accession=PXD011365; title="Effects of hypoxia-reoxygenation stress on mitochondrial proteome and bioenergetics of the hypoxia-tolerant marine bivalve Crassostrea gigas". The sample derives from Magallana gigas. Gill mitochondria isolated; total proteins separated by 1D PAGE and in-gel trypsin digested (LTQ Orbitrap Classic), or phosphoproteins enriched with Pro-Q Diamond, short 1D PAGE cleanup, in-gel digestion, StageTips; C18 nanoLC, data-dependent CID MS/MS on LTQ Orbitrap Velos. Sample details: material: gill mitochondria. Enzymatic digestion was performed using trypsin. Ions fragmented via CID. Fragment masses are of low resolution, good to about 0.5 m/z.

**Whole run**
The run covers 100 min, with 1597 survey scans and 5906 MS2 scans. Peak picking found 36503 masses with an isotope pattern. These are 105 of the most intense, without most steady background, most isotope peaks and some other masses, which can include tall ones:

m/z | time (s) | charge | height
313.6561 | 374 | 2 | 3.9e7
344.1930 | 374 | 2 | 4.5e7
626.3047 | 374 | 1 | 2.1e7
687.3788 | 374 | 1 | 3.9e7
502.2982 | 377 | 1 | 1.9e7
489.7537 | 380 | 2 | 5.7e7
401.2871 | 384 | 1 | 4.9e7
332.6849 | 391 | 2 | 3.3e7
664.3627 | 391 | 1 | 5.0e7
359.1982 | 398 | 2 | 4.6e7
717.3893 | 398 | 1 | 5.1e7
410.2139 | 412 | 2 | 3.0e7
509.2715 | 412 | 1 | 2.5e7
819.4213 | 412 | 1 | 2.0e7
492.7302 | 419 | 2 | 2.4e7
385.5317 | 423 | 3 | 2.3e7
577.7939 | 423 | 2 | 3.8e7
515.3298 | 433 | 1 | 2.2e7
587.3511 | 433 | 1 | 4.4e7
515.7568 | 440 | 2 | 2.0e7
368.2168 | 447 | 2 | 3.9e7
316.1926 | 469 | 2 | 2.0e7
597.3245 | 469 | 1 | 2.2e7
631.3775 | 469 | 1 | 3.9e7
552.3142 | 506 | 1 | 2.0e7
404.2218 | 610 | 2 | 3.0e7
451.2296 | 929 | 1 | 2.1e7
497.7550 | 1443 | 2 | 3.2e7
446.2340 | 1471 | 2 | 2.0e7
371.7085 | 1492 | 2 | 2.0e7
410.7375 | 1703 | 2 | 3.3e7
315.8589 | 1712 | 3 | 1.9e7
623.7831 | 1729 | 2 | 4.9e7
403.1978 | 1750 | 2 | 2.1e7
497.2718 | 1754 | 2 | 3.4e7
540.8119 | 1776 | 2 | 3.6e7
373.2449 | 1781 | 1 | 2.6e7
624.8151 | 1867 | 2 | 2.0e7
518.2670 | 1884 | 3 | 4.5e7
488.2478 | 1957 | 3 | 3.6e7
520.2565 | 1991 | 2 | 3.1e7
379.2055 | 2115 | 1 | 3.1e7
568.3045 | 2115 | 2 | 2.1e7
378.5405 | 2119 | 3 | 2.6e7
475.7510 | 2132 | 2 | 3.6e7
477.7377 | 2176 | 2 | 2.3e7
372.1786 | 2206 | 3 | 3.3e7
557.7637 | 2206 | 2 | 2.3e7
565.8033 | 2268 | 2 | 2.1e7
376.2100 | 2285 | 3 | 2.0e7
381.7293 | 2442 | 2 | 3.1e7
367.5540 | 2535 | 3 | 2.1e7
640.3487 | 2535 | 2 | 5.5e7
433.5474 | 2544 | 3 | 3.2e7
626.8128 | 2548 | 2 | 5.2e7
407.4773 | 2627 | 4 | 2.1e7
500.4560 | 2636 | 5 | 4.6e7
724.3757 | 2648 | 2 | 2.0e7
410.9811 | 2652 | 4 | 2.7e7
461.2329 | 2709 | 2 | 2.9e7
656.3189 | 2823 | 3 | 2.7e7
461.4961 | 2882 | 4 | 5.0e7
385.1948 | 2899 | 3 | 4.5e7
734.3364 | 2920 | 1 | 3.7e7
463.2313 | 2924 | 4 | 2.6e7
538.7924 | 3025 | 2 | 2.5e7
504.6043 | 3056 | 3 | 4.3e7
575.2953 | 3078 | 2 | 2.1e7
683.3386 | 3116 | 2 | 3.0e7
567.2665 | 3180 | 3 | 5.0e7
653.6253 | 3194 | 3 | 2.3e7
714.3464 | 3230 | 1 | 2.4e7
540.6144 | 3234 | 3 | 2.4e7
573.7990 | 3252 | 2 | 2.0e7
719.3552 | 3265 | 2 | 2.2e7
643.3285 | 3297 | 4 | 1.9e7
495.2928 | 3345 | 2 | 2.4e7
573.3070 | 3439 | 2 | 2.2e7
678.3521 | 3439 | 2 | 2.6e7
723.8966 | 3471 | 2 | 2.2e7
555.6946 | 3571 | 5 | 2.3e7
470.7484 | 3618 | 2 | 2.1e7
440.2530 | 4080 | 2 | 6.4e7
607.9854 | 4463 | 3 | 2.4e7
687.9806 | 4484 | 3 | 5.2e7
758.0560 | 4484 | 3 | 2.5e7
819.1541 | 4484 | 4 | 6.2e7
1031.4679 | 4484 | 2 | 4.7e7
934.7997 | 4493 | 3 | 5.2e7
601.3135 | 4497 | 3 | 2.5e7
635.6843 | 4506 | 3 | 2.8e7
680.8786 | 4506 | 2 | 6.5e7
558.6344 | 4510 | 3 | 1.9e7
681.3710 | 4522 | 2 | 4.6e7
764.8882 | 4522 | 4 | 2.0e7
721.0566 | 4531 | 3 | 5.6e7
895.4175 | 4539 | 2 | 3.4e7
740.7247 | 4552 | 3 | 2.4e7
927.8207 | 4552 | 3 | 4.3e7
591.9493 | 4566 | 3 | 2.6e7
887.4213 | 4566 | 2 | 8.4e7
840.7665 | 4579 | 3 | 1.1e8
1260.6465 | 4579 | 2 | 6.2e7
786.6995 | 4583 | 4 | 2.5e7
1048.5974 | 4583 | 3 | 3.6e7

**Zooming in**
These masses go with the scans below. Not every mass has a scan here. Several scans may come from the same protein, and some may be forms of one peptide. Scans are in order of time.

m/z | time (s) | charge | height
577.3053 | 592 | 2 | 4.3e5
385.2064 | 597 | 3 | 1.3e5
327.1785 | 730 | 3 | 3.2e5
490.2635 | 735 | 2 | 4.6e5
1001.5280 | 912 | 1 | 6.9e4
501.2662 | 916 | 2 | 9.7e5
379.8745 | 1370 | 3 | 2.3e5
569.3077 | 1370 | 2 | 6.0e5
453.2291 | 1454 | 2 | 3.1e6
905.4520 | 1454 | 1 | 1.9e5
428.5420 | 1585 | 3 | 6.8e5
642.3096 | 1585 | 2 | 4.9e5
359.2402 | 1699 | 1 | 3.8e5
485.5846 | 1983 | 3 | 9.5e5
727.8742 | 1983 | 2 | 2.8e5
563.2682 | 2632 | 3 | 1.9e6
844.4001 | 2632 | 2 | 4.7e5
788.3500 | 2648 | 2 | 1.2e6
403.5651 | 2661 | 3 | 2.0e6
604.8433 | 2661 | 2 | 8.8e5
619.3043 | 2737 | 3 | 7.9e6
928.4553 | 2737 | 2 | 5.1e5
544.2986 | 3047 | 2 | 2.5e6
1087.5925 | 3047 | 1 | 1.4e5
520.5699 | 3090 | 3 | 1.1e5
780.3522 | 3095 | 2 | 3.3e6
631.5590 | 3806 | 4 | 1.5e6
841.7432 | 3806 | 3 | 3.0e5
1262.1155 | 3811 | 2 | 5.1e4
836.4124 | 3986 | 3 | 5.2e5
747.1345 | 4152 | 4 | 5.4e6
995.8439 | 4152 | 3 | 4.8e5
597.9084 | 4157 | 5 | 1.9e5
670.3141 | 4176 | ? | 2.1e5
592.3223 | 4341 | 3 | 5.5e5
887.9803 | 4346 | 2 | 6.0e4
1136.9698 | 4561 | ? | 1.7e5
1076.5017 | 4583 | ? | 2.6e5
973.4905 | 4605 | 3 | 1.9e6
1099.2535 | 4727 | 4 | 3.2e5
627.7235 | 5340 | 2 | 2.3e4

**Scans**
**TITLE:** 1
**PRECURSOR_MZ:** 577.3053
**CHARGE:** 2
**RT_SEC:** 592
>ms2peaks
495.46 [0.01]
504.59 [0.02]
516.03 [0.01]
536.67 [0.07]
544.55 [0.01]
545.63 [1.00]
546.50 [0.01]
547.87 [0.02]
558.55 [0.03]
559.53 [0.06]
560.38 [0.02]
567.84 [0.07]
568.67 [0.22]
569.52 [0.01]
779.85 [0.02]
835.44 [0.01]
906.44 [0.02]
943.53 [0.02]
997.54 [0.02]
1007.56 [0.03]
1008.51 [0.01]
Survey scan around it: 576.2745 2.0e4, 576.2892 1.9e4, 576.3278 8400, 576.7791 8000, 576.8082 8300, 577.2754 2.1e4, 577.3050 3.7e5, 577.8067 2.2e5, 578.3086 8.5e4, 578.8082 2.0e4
Labelled peaks:
ion	m/z
precursor-H2O++	568.67
b8	906.44
b9	1007.56
b9 isotope	1008.51
Hits:
* RPIYTGM(ox)ATK - 0.90
Protein: Uncharacterized protein (CGI_10015848, K1Q412, Magallana gigas)

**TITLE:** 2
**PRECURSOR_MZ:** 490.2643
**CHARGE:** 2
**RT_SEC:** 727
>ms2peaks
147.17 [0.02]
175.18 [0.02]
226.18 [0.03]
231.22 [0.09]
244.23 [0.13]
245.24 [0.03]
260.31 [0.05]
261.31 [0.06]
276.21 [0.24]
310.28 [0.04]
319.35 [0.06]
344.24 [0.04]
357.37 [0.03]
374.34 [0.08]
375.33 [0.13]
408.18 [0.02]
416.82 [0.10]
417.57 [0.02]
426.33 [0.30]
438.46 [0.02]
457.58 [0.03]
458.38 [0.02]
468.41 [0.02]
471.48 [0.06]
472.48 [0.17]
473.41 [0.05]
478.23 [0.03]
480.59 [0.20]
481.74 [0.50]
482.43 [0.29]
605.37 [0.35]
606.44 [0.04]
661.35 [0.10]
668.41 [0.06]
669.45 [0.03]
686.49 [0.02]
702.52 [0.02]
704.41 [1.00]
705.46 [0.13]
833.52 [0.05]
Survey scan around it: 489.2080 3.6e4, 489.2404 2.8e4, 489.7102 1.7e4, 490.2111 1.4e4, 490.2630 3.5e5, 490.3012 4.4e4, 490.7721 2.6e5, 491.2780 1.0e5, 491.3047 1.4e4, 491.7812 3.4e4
Labelled peaks:
ion	m/z
y1	147.17
y2-NH3	231.22
b2	276.21
y3	319.35
b3-H2O	357.37
b3	375.33
y8++	416.82
precursor-H2O++	481.74
y6	605.37
y6 isotope	606.44
b6	661.35
y7-H2O	686.49
y7	704.41
y7 isotope	705.46
b8	833.52
Hits:
* FKVGNDATK - 0.98
Protein: Histone H1.2 (CGI_10024853, K1QQV0, Magallana gigas)

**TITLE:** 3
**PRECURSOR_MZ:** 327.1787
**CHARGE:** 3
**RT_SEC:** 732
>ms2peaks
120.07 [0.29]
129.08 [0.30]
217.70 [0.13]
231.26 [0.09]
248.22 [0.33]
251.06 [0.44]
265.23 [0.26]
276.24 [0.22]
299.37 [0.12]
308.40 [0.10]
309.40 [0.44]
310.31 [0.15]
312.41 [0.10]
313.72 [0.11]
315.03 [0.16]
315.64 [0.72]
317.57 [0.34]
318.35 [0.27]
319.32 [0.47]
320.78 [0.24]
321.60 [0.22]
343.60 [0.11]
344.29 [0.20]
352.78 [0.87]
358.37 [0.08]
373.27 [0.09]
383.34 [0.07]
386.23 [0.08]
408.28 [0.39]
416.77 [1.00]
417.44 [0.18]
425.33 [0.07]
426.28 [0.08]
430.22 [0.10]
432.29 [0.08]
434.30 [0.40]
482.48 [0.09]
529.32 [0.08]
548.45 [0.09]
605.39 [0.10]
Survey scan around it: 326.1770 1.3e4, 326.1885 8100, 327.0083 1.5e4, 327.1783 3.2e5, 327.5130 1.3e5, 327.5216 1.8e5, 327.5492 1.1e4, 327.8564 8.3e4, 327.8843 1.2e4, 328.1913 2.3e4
Same neutral mass as scan 2, at another charge and at about the same time. Shared peaks include scan 2's b2, y3, y6 and y8++.
Labelled peaks:
ion	m/z
Imm-F	120.07
y1-H2O	129.08
y4++	217.70
y2-NH3	231.26
y2	248.22
b2	276.24
y3	319.32
y7++	352.78
y8++	416.77
b4	432.29
y4	434.30
b5-NH3	529.32
y5	548.45
y6	605.39
Hits:
* FKVGNDATK - 0.99
Protein: Histone H1.2 (CGI_10024853, K1QQV0, Magallana gigas)

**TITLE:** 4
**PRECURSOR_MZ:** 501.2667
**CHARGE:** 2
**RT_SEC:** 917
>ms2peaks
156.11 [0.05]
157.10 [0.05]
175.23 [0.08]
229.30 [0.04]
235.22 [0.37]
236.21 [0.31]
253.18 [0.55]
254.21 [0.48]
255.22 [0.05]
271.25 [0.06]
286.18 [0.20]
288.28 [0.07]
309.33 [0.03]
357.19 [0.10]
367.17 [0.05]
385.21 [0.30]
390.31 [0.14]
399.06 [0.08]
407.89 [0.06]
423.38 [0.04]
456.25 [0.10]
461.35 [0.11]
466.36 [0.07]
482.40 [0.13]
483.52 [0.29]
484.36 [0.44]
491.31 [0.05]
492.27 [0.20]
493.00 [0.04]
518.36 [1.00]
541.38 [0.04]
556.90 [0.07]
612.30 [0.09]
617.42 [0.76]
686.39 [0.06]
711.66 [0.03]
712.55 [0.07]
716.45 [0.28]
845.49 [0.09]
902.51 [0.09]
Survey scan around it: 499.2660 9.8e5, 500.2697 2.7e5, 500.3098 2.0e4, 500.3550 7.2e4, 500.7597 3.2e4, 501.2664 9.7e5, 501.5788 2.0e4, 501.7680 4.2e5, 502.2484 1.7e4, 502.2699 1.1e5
Labelled peaks:
ion	m/z
b3	286.18
y6++	309.33
a4	357.19
b4-H2O	367.17
b4	385.21
y3	390.31
y8++	423.38
y4	461.35
b5-H2O	466.36
b5	484.36
precursor-H2O++	492.27
y5	518.36
b6	541.38
b7	612.30
y6	617.42
y7	716.45
y8	845.49
y9	902.51
Hits:
* VGEVVGANEK - 0.99
Protein: Thioredoxin (CGI_10003765, K1PYI6, Magallana gigas)

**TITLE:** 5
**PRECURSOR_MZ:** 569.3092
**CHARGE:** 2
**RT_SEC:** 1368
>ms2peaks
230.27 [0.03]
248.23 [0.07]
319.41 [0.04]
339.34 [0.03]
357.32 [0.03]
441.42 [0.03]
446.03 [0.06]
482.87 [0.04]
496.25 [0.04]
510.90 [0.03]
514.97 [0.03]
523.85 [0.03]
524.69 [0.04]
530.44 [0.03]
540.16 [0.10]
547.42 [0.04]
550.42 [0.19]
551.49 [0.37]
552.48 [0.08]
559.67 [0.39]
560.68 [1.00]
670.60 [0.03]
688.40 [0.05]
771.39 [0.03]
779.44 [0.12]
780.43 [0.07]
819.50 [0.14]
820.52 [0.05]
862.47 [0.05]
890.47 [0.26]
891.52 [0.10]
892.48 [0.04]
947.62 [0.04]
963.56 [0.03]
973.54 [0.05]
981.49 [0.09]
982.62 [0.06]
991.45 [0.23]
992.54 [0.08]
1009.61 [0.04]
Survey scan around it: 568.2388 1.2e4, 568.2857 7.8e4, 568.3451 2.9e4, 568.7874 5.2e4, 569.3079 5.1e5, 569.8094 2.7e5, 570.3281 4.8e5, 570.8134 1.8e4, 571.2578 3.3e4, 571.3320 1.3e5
Labelled peaks:
ion	m/z
y2-H2O	230.27
y2	248.23
a3	339.34
b4	530.44
precursor-H2O++	560.68
b6	688.40
y7	771.39
b7	819.50
b7 isotope	820.52
a8	862.47
b8	890.47
b8 isotope	891.52
b9-H2O	973.54
y9	981.49
y9 isotope	982.62
b9	991.45
b9 isotope	992.54
Hits:
* RPIYTGMATK - 0.99
Protein: Uncharacterized protein (CGI_10015848, K1Q412, Magallana gigas)

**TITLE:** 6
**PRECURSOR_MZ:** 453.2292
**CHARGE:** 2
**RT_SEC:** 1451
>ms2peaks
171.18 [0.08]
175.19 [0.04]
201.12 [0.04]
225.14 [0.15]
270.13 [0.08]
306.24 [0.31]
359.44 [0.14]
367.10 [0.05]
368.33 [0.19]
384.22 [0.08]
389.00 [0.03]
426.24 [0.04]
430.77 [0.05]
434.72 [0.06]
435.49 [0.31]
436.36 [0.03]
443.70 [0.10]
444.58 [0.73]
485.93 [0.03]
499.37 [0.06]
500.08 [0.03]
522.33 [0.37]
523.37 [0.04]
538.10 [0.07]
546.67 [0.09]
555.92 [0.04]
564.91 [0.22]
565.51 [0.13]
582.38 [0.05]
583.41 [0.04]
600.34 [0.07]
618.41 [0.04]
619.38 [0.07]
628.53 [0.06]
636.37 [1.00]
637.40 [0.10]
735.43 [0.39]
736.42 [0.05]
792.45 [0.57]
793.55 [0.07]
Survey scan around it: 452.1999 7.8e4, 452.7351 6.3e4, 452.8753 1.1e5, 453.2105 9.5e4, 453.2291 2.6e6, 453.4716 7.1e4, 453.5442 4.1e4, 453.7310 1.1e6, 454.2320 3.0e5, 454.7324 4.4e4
Labelled peaks:
ion	m/z
b2	171.18
y1	175.19
b3	270.13
y2	306.24
y6-H2O++	359.44
y6++	368.33
b4	384.22
precursor-H2O++	444.58
y4	522.33
y4 isotope	523.37
b6-H2O	582.38
b6	600.34
y5-H2O	618.41
y5-NH3	619.38
y5	636.37
y5 isotope	637.40
y6	735.43
y6 isotope	736.42
y7	792.45
y7 isotope	793.55
Hits:
* IGVNSEMR - 0.99
Protein: Uncharacterized protein (CGI_10015848, K1Q412, Magallana gigas)

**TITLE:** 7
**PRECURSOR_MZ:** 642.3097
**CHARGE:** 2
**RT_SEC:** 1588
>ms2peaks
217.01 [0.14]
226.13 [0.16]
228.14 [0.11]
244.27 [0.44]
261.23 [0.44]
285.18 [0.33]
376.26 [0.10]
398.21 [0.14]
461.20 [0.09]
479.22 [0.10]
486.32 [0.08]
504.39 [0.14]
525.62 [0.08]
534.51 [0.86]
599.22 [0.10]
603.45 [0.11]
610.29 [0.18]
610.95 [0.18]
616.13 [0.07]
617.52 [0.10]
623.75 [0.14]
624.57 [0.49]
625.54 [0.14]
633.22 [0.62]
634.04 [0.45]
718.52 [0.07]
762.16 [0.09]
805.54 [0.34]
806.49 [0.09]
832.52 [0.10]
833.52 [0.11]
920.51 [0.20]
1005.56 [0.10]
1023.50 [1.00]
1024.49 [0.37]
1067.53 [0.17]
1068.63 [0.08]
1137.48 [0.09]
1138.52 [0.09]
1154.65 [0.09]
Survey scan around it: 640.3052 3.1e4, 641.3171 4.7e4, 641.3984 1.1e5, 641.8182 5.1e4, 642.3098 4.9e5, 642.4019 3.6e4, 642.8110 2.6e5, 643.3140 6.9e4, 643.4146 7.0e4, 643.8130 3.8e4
Labelled peaks:
ion	m/z
b2	217.01
y2	261.23
y3	376.26
b4-H2O	461.20
b4	479.22
y4-H2O	486.32
y4	504.39
y9++	534.51
y5	617.52
precursor-H2O++	633.22
y6	718.52
y7	805.54
y7 isotope	806.49
y8	920.51
b9-H2O	1005.56
b9	1023.50
b9 isotope	1024.49
y9	1067.53
y9 isotope	1068.63
b10	1137.48
Hits:
* SEFDSTIKDNK - 0.99
Protein: Thioredoxin (CGI_10003765, K1PYI6, Magallana gigas)

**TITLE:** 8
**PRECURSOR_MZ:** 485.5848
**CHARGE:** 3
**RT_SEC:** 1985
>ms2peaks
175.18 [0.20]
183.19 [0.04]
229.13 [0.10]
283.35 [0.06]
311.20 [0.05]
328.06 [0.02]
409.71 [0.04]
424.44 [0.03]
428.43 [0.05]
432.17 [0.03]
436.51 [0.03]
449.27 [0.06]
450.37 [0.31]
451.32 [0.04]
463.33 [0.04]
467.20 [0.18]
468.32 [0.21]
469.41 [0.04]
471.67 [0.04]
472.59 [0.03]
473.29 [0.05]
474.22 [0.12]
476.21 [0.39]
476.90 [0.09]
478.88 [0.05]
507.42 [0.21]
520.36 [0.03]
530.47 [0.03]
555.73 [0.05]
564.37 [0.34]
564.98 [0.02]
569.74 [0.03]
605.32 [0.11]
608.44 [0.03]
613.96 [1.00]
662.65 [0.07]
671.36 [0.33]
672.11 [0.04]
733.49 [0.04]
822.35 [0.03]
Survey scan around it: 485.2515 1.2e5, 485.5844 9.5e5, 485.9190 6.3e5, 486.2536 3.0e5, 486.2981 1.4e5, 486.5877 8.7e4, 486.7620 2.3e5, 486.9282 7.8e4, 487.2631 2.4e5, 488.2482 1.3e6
Labelled peaks:
ion	m/z
b2	229.13
b3	328.06
b9++	468.32
y8++	478.88
y9++	507.42
y4	520.36
y10++	564.37
y11++	613.96
y12++	671.36
Hits:
* IDVNGNNAHPLYK - 0.95
Protein: Glutathione peroxidase (CGI_10005470, K1Q2K8, Magallana gigas)

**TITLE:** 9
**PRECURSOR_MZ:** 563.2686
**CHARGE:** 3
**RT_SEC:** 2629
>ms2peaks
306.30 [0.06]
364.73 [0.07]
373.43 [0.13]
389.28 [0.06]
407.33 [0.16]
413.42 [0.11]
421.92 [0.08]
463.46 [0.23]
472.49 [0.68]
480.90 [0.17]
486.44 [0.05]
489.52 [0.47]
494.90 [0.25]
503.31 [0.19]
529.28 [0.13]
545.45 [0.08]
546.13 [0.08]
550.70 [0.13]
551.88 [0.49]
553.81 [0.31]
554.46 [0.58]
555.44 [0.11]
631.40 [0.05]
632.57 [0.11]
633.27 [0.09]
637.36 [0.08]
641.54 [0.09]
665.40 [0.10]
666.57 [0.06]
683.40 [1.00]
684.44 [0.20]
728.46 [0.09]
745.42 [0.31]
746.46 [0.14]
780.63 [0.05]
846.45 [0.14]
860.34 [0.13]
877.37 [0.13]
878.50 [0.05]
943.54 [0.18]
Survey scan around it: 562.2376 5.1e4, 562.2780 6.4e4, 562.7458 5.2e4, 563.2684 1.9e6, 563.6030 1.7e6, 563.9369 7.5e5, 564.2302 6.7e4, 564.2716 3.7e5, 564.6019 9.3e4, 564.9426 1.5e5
Labelled peaks:
ion	m/z
y2	306.30
b7++	373.43
y3-H2O	389.28
y3	407.33
b8++	421.92
y7-H2O++	463.46
y7++	472.49
b9++	503.31
y8++	529.28
y4	554.46
y4 isotope	555.44
b6	631.40
b11-H2O++	632.57
b11++	641.54
y5-H2O	665.40
y5	683.40
y5 isotope	684.44
b7	745.42
b7 isotope	746.46
y13++	780.63
y6	846.45
y7	943.54
Hits:
* KYGPANNPYEFTMR - 0.99
Protein: Uncharacterized protein (A0A8W8N0B3, Magallana gigas)

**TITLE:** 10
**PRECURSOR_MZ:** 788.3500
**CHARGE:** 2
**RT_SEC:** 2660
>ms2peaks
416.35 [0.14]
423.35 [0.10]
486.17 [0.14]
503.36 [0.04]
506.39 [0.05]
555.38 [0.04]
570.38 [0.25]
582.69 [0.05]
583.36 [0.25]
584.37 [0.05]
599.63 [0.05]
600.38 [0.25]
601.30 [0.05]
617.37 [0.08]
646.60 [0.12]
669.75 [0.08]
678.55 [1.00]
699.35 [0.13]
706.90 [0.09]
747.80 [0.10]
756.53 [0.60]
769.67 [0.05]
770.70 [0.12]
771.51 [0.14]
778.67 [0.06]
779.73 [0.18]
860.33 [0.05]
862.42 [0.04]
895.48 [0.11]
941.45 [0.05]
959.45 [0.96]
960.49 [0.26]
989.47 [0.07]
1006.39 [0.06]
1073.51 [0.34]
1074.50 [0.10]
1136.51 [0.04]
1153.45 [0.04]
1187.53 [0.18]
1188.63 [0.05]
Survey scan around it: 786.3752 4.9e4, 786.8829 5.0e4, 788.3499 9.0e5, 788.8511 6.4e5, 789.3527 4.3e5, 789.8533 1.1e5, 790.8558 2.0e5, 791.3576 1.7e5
Labelled peaks:
ion	m/z
y3	423.35
b5-NH3	486.17
b5	503.36
y4	570.38
b6	617.37
y11++	678.55
y5	699.35
y12++	706.90
b8-NH3	860.33
y6	862.42
y7-H2O	941.45
y7	959.45
y7 isotope	960.49
b9-NH3	989.47
b9	1006.39
y8	1073.51
y8 isotope	1074.50
b10-NH3	1136.51
b10	1153.45
y9	1187.53
y9 isotope	1188.63
Hits:
* YGPANNPYEFTM(ox)R - 0.99
Protein: Uncharacterized protein (A0A8W8N0B3, Magallana gigas)

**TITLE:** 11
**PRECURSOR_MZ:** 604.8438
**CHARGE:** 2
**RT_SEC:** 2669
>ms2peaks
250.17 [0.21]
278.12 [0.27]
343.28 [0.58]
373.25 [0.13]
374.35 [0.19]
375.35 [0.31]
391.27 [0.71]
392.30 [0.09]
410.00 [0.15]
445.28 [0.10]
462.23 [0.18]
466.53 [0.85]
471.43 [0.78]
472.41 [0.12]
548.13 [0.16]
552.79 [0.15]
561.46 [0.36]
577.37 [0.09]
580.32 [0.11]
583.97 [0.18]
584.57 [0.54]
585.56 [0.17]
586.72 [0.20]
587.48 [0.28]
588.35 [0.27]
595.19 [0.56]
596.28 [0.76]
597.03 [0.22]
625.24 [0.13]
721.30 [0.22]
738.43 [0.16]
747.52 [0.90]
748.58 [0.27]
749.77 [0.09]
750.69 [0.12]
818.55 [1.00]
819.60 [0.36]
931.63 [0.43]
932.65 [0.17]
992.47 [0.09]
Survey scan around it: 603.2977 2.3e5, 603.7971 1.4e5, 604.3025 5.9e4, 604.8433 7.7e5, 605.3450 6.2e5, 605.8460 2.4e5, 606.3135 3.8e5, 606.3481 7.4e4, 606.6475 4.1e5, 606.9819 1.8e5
Labelled peaks:
ion	m/z
a2	250.17
b2	278.12
y3	343.28
b3-H2O	373.25
y6++ or b3-NH3	374.35
b3	391.27
b3 isotope	392.30
y7++	410.00
b4-NH3	445.28
b4	462.23
y8++	466.53
y4	471.43
y4 isotope	472.41
y9++	548.13
y5	584.57
y5 isotope	585.56
precursor-H2O++	596.28
b5	625.24
b6	738.43
y6	747.52
y6 isotope	748.58
y7	818.55
y7 isotope	819.60
y8	931.63
y8 isotope	932.65
Hits:
* NYLAYLKPAR - 0.99
Protein: Uncharacterized protein (A0A8W8N0B3, Magallana gigas)

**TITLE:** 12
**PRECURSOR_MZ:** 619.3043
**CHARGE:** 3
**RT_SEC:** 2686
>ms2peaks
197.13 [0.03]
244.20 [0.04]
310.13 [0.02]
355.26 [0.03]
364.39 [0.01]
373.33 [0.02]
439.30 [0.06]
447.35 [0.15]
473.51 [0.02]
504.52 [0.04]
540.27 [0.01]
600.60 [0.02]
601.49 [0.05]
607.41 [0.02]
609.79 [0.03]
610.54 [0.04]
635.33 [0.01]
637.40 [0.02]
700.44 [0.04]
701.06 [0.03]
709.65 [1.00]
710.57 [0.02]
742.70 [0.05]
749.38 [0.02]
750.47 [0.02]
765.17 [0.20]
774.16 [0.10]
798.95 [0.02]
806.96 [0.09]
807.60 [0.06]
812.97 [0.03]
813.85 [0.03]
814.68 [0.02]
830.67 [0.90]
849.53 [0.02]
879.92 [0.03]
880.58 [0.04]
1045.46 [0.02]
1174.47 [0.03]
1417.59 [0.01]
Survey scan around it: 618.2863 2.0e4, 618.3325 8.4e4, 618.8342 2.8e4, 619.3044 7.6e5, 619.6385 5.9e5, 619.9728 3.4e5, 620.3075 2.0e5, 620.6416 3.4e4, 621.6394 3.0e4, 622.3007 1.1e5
Labelled peaks:
ion	m/z
b2	197.13
y2	244.20
y3-H2O	355.26
b4	439.30
y8++	504.52
y12-H2O++	700.44
y12++	709.65
b13++	742.70
y13-H2O++	765.17
y13++	774.16
b14++	806.96
y14++	830.67
b8	849.53
y15++	879.92
y12	1417.59
Hits:
* PVIEPPSEFDEKDEPK - 0.90
Protein: Uncharacterized protein (CGI_10015848, K1Q412, Magallana gigas)

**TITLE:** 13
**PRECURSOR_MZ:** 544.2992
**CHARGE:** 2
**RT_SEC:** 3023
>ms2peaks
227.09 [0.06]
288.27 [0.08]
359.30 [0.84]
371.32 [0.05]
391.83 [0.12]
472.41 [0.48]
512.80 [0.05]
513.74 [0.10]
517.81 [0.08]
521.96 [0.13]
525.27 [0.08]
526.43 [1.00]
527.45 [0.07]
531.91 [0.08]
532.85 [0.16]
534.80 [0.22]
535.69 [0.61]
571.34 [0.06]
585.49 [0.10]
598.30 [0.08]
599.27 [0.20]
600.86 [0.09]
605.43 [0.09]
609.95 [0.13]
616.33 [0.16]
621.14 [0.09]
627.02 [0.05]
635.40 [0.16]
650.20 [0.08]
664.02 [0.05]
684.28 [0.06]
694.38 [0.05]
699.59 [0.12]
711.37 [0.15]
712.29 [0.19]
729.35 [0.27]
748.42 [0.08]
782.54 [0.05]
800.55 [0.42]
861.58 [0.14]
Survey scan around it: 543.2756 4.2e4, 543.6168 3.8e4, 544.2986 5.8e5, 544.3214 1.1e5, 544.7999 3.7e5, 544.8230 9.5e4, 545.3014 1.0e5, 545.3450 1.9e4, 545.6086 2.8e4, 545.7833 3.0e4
Labelled peaks:
ion	m/z
b2	288.27
y3	359.30
b3-H2O	371.32
y7-H2O++	391.83
y4	472.41
precursor-H2O++	535.69
y5	585.49
b5-H2O	598.30
b5-NH3	599.27
b5	616.33
y6	699.59
b6	729.35
y7-H2O	782.54
y7	800.55
Hits:
* WTTNLLPSR - 0.99
Protein: 40S ribosomal protein S15a (A0A8W8JZ61, Magallana gigas)

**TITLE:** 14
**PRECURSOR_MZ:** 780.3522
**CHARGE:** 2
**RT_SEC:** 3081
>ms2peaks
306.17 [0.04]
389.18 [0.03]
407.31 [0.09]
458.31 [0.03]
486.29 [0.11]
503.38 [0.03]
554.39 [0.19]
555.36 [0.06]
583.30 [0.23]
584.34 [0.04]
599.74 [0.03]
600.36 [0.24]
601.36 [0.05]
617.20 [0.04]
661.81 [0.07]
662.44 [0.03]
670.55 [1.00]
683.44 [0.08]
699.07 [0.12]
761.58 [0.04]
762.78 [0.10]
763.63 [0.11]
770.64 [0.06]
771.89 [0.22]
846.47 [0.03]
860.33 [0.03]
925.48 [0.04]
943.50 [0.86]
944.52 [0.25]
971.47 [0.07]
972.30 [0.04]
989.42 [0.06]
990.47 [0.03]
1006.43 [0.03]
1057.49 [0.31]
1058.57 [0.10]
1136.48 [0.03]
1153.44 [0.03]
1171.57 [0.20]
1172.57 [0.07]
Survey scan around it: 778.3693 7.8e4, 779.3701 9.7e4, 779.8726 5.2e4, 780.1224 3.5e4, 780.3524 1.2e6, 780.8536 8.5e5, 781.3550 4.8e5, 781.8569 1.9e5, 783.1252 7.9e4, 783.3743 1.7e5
Relative to scan 10, the neutral mass is about 16.00 Da lighter. The peaks in common include that scan's b5, b6 and b9. Shifted by that mass: scan 10's y3 to 407.31, y4 to 554.39, y5 to 683.44, y6 to 846.47, y7 to 943.50.
Labelled peaks:
ion	m/z
y2	306.17
y3	407.31
b5-NH3	486.29
b5	503.38
y4	554.39
y4 isotope	555.36
b6-NH3	600.36
b6-NH3 isotope	601.36
b6	617.20
y11++	670.55
y5	683.44
y12++	699.07
y6	846.47
b8-NH3	860.33
y7-H2O	925.48
y7	943.50
y7 isotope	944.52
b9-NH3	989.42
b9-NH3 isotope	990.47
b9	1006.43
y8	1057.49
y8 isotope	1058.57
b10-NH3	1136.48
y9	1171.57
y9 isotope	1172.57
Hits:
* YGPANNPYEFTMR - 0.99
Protein: Uncharacterized protein (A0A8W8N0B3, Magallana gigas)

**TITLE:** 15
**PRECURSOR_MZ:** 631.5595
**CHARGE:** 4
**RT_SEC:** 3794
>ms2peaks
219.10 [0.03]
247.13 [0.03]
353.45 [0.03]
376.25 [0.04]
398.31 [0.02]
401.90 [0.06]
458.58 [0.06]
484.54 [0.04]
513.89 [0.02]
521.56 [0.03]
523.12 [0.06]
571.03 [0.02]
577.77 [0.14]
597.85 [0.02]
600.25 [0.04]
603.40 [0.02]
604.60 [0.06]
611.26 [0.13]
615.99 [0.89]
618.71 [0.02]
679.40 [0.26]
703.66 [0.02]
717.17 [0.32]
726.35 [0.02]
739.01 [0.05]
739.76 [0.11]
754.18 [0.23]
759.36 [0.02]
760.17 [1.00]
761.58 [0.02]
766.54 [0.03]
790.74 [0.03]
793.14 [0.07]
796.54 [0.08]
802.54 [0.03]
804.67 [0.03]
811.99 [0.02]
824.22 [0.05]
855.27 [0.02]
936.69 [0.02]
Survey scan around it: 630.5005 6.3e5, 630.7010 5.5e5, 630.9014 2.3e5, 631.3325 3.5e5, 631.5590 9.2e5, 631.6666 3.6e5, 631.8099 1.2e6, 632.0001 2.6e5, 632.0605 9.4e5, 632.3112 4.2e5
Labelled peaks:
ion	m/z
a2	219.10
b2	247.13
y7++	353.45
b3	376.25
y4	398.31
y8++	401.90
y10++	523.12
y17+++	679.40
y18+++ or y13-H2O++	717.17
y19-H2O+++ or y19-NH3+++	754.18
y19+++	760.17
y14++	790.74
y8	802.54
y15++	855.27
y16++	936.69
Hits:
* M(ox)VELYYEEYKDELPHIGPGPK - 0.99
Protein: Uncharacterized protein (CGI_10015848, K1Q412, Magallana gigas)

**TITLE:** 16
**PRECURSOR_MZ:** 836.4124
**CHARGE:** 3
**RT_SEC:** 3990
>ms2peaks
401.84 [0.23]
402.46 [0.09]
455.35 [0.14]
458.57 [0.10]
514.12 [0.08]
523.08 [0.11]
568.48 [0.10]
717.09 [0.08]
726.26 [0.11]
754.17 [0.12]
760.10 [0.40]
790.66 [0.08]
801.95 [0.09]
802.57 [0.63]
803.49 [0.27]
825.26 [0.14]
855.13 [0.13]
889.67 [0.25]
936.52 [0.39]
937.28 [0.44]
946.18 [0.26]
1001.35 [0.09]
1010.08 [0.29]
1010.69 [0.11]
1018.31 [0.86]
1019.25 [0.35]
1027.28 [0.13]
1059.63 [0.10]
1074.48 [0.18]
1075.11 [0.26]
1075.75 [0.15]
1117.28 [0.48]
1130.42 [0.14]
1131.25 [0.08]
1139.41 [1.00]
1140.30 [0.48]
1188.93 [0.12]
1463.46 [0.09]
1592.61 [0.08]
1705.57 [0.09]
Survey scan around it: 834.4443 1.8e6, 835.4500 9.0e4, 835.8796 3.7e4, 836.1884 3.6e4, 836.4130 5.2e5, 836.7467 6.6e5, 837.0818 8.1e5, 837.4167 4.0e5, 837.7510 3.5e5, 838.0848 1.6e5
Against scan 15, the neutral mass is about 15.99 Da lighter. The peaks in common include that scan's y8, y8++, y10++, y14++, y15++, y16++ and y19+++.
Labelled peaks:
ion	m/z
y8++	401.84
y5	455.35
y9++	458.57
y10++	523.08
y6	568.48
y13-H2O++ or y18+++	717.09
y13++	726.26
y19+++	760.10
y14++	790.66
y8	802.57
y8 isotope	803.49
y15++	855.13
y16++	936.52
y17++	1018.31
b16++	1027.28
y18++	1074.48
y19++	1139.41
y20++	1188.93
b11	1463.46
b12	1592.61
b13	1705.57
Hits:
* MVELYYEEYKDELPHIGPGPK - 0.99
Protein: Uncharacterized protein (CGI_10015848, K1Q412, Magallana gigas)

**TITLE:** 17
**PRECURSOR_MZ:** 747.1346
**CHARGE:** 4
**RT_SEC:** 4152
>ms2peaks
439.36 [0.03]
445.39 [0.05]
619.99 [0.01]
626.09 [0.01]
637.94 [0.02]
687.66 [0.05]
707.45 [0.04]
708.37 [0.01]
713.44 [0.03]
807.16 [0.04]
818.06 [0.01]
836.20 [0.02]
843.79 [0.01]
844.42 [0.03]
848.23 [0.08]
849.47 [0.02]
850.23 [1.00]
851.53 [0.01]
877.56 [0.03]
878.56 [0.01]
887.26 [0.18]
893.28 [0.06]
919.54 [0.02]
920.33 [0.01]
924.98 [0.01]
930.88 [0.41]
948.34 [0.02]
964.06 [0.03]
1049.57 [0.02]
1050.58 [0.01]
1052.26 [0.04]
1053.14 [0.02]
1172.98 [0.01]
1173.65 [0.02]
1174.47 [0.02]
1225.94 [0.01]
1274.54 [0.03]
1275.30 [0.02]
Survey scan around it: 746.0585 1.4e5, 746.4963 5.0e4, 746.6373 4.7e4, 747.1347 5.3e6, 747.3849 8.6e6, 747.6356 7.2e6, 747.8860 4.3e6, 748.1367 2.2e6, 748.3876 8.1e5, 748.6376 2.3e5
Compared with scan 12, the neutral mass is about 1129.62 Da heavier. Shared peaks include that scan's b4 and b14++. Moved by the same mass, divided by the ion's charge: that scan's y12++ to 1274.54 (y23++ here).
Labelled peaks:
ion	m/z
b4	439.36
y4	445.39
y13++	687.66
y6	707.45
y6 isotope	708.37
y19+++	713.44
b14++	807.16
y23+++	850.23
y8	877.56
y8 isotope	878.56
y24-NH3+++ or y24-H2O+++	887.26
y25+++	930.88
y10	1049.57
y10 isotope	1050.58
y23++	1274.54
Hits:
* PVIEPPSEFDEKDEPKVTAGIFDIGQK - 0.90
Protein: Uncharacterized protein (CGI_10015848, K1Q412, Magallana gigas)

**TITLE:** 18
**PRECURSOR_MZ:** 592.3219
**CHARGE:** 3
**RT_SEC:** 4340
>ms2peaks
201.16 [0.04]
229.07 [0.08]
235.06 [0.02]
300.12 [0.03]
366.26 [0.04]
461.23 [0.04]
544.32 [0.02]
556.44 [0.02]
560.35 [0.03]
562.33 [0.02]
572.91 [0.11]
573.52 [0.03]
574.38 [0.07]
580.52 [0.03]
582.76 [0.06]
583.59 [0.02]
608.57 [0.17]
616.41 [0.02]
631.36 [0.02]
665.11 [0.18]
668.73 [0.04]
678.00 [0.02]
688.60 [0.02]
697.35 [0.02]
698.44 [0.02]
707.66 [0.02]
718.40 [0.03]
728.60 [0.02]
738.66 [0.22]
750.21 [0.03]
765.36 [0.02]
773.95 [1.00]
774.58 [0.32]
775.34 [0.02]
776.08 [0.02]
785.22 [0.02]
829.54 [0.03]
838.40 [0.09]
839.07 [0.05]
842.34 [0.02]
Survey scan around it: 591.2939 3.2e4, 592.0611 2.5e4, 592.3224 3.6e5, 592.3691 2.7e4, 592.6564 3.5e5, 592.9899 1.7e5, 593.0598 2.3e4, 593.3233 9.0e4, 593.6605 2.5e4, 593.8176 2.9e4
Labelled peaks:
ion	m/z
a2	201.16
b2	229.07
b3	300.12
y6++	366.26
b5	560.35
y10++	572.91
b11++	580.52
y11++	608.57
y5	616.41
b6	631.36
y12++	665.11
y13++	738.66
y14++	773.95
y15++	838.40
Hits:
* VEAFIAGWGLDEALKR - 0.99
Protein: phosphoenolpyruvate mutase (CGI_10022015, K1RHB3, Magallana gigas)

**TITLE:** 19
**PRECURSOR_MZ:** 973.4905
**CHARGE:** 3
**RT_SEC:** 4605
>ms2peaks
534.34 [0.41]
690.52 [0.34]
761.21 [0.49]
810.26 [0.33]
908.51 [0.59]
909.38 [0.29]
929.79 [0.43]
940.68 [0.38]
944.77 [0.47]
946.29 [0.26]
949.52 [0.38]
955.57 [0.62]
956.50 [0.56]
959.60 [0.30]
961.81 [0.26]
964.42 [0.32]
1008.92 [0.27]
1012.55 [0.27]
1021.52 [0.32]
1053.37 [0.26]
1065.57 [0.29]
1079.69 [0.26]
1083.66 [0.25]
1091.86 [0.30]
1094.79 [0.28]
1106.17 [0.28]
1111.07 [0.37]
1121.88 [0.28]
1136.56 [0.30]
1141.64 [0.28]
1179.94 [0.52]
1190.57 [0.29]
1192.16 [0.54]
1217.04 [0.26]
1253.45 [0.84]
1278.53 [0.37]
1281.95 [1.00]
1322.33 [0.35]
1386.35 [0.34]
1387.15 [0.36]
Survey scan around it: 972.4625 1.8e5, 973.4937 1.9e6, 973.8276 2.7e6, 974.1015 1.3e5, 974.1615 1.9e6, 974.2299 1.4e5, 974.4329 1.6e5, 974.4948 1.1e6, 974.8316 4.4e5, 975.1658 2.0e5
Labelled peaks:
ion	m/z
y6	690.52
y7	761.21
y8	908.51
y8 isotope	909.38
b17++	949.52
y17++	961.81
y9	1021.52
b19++	1079.69
b20-H2O++	1106.17
b21++	1179.94
b22++	1253.45
y11 or y23++	1278.53
b23++	1281.95
b25++	1387.15
Hits:
* LHISNLDFGVNDSDIQELFAEFGPLK - 0.90
Protein: THO complex subunit 4-A (CGI_10025768, K1QKQ8, Magallana gigas)

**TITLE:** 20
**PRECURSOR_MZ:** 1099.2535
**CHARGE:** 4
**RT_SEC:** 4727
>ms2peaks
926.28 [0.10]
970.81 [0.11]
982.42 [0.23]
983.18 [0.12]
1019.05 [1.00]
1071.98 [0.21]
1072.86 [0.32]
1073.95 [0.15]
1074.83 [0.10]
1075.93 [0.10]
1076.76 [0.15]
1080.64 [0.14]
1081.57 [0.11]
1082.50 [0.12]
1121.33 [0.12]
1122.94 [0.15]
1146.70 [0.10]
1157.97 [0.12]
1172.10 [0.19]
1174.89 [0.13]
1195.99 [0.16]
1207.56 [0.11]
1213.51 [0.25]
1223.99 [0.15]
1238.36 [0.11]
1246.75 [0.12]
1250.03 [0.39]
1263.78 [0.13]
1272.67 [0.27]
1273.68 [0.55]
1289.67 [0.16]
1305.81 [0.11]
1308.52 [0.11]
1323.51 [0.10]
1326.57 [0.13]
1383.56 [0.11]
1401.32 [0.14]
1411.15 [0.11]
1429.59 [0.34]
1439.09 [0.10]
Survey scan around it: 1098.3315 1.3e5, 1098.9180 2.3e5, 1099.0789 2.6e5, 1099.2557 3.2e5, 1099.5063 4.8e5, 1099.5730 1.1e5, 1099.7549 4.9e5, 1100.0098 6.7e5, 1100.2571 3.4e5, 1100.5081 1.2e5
Labelled peaks:
ion	m/z
y20++	1076.76
b23++	1272.67
Hits:
* DSNEASWTQVVDVMEFMSDATSIPILLDADTGYGNFNNAR - 0.60
Protein: phosphoenolpyruvate mutase (CGI_10022015, K1RHB3, Magallana gigas), if the peptide is right

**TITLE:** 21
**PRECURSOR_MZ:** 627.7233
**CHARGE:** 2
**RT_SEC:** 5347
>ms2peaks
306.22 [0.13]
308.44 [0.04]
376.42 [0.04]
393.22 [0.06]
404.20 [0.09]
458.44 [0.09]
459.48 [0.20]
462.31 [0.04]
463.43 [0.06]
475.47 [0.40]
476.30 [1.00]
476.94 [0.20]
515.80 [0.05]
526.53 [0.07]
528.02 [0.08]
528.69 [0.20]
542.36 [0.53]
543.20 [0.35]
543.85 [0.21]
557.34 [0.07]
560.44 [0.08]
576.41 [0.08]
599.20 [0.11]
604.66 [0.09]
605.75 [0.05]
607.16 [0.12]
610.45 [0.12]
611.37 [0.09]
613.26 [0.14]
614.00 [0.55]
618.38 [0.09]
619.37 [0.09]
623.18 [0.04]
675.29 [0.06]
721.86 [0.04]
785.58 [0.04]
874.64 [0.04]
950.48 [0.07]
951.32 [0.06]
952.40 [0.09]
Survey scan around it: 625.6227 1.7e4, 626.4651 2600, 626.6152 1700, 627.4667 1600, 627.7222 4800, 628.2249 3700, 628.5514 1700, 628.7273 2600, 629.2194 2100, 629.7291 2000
Labelled peaks: no ion series assigned
Hits: no peptide assigned

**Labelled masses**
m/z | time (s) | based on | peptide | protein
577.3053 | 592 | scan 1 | RPIYTGM(ox)ATK | Uncharacterized protein (K1Q412)
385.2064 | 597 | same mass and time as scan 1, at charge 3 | RPIYTGM(ox)ATK | Uncharacterized protein (K1Q412)
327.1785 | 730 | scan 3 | FKVGNDATK | Histone H1.2 (K1QQV0)
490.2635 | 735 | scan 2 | FKVGNDATK | Histone H1.2 (K1QQV0)
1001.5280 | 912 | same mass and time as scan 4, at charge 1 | VGEVVGANEK | Thioredoxin (K1PYI6)
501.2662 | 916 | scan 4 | VGEVVGANEK | Thioredoxin (K1PYI6)
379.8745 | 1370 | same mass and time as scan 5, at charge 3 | RPIYTGMATK | Uncharacterized protein (K1Q412)
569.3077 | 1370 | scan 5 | RPIYTGMATK | Uncharacterized protein (K1Q412)
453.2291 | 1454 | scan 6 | IGVNSEMR | Uncharacterized protein (K1Q412)
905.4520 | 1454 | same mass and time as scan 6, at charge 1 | IGVNSEMR | Uncharacterized protein (K1Q412)
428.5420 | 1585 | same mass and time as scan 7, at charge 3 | SEFDSTIKDNK | Thioredoxin (K1PYI6)
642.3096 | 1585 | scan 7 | SEFDSTIKDNK | Thioredoxin (K1PYI6)
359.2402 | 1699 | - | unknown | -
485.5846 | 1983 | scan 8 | IDVNGNNAHPLYK | Glutathione peroxidase (K1Q2K8)
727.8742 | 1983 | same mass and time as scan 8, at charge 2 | IDVNGNNAHPLYK | Glutathione peroxidase (K1Q2K8)
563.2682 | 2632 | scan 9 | KYGPANNPYEFTMR | Uncharacterized protein (A0A8W8N0B3)
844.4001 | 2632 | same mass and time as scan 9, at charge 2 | KYGPANNPYEFTMR | Uncharacterized protein (A0A8W8N0B3)
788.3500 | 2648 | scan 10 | YGPANNPYEFTM(ox)R | Uncharacterized protein (A0A8W8N0B3)
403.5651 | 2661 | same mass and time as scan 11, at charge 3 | NYLAYLKPAR | Uncharacterized protein (A0A8W8N0B3)
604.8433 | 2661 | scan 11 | NYLAYLKPAR | Uncharacterized protein (A0A8W8N0B3)
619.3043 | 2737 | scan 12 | PVIEPPSEFDEKDEPK | Uncharacterized protein (K1Q412)
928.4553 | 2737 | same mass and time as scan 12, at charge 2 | PVIEPPSEFDEKDEPK | Uncharacterized protein (K1Q412)
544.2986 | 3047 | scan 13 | WTTNLLPSR | 40S ribosomal protein S15a (A0A8W8JZ61)
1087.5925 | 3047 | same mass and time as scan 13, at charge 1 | WTTNLLPSR | 40S ribosomal protein S15a (A0A8W8JZ61)
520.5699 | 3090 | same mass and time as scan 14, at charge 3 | YGPANNPYEFTMR | Uncharacterized protein (A0A8W8N0B3)
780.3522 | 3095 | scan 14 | YGPANNPYEFTMR | Uncharacterized protein (A0A8W8N0B3)
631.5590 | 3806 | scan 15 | M(ox)VELYYEEYKDELPHIGPGPK | Uncharacterized protein (K1Q412)
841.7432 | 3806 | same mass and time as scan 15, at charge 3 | M(ox)VELYYEEYKDELPHIGPGPK | Uncharacterized protein (K1Q412)
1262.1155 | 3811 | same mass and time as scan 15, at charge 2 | M(ox)VELYYEEYKDELPHIGPGPK | Uncharacterized protein (K1Q412)
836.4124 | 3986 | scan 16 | MVELYYEEYKDELPHIGPGPK | Uncharacterized protein (K1Q412)
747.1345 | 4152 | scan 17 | PVIEPPSEFDEKDEPKVTAGIFDIGQK | Uncharacterized protein (K1Q412)
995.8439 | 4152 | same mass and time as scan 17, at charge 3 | PVIEPPSEFDEKDEPKVTAGIFDIGQK | Uncharacterized protein (K1Q412)
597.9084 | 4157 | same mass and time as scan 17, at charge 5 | PVIEPPSEFDEKDEPKVTAGIFDIGQK | Uncharacterized protein (K1Q412)
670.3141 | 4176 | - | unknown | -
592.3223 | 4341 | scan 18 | VEAFIAGWGLDEALKR | phosphoenolpyruvate mutase (K1RHB3)
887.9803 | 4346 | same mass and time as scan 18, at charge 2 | VEAFIAGWGLDEALKR | phosphoenolpyruvate mutase (K1RHB3)
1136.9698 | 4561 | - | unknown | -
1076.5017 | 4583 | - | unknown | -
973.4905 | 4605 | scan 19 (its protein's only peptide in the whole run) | LHISNLDFGVNDSDIQELFAEFGPLK | THO complex subunit 4-A (K1QKQ8) (rests on one peptide)
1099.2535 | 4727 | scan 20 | DSNEASWTQVVDVMEFMSDATSIPILLDADTGYGNFNNAR (uncertain) | phosphoenolpyruvate mutase (K1RHB3), if the peptide is right
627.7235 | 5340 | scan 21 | unknown | -

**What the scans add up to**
- Scans 1, 5, 6, 12, 15, 16 and 17: 5 peptides of Uncharacterized protein (CGI_10015848, K1Q412, Magallana gigas). These scans cover residues 2-36, 63-72 and 101-121 of its 135 residues.
- Scans 4 and 7: 2 peptides of Thioredoxin (CGI_10003765, K1PYI6, Magallana gigas). These scans cover residues 23-33 and 98-107 of its 117 residues.
- Scans 9, 10, 11 and 14: 3 peptides of Uncharacterized protein (A0A8W8N0B3, Magallana gigas). These scans cover residues 10-33 of its 101 residues.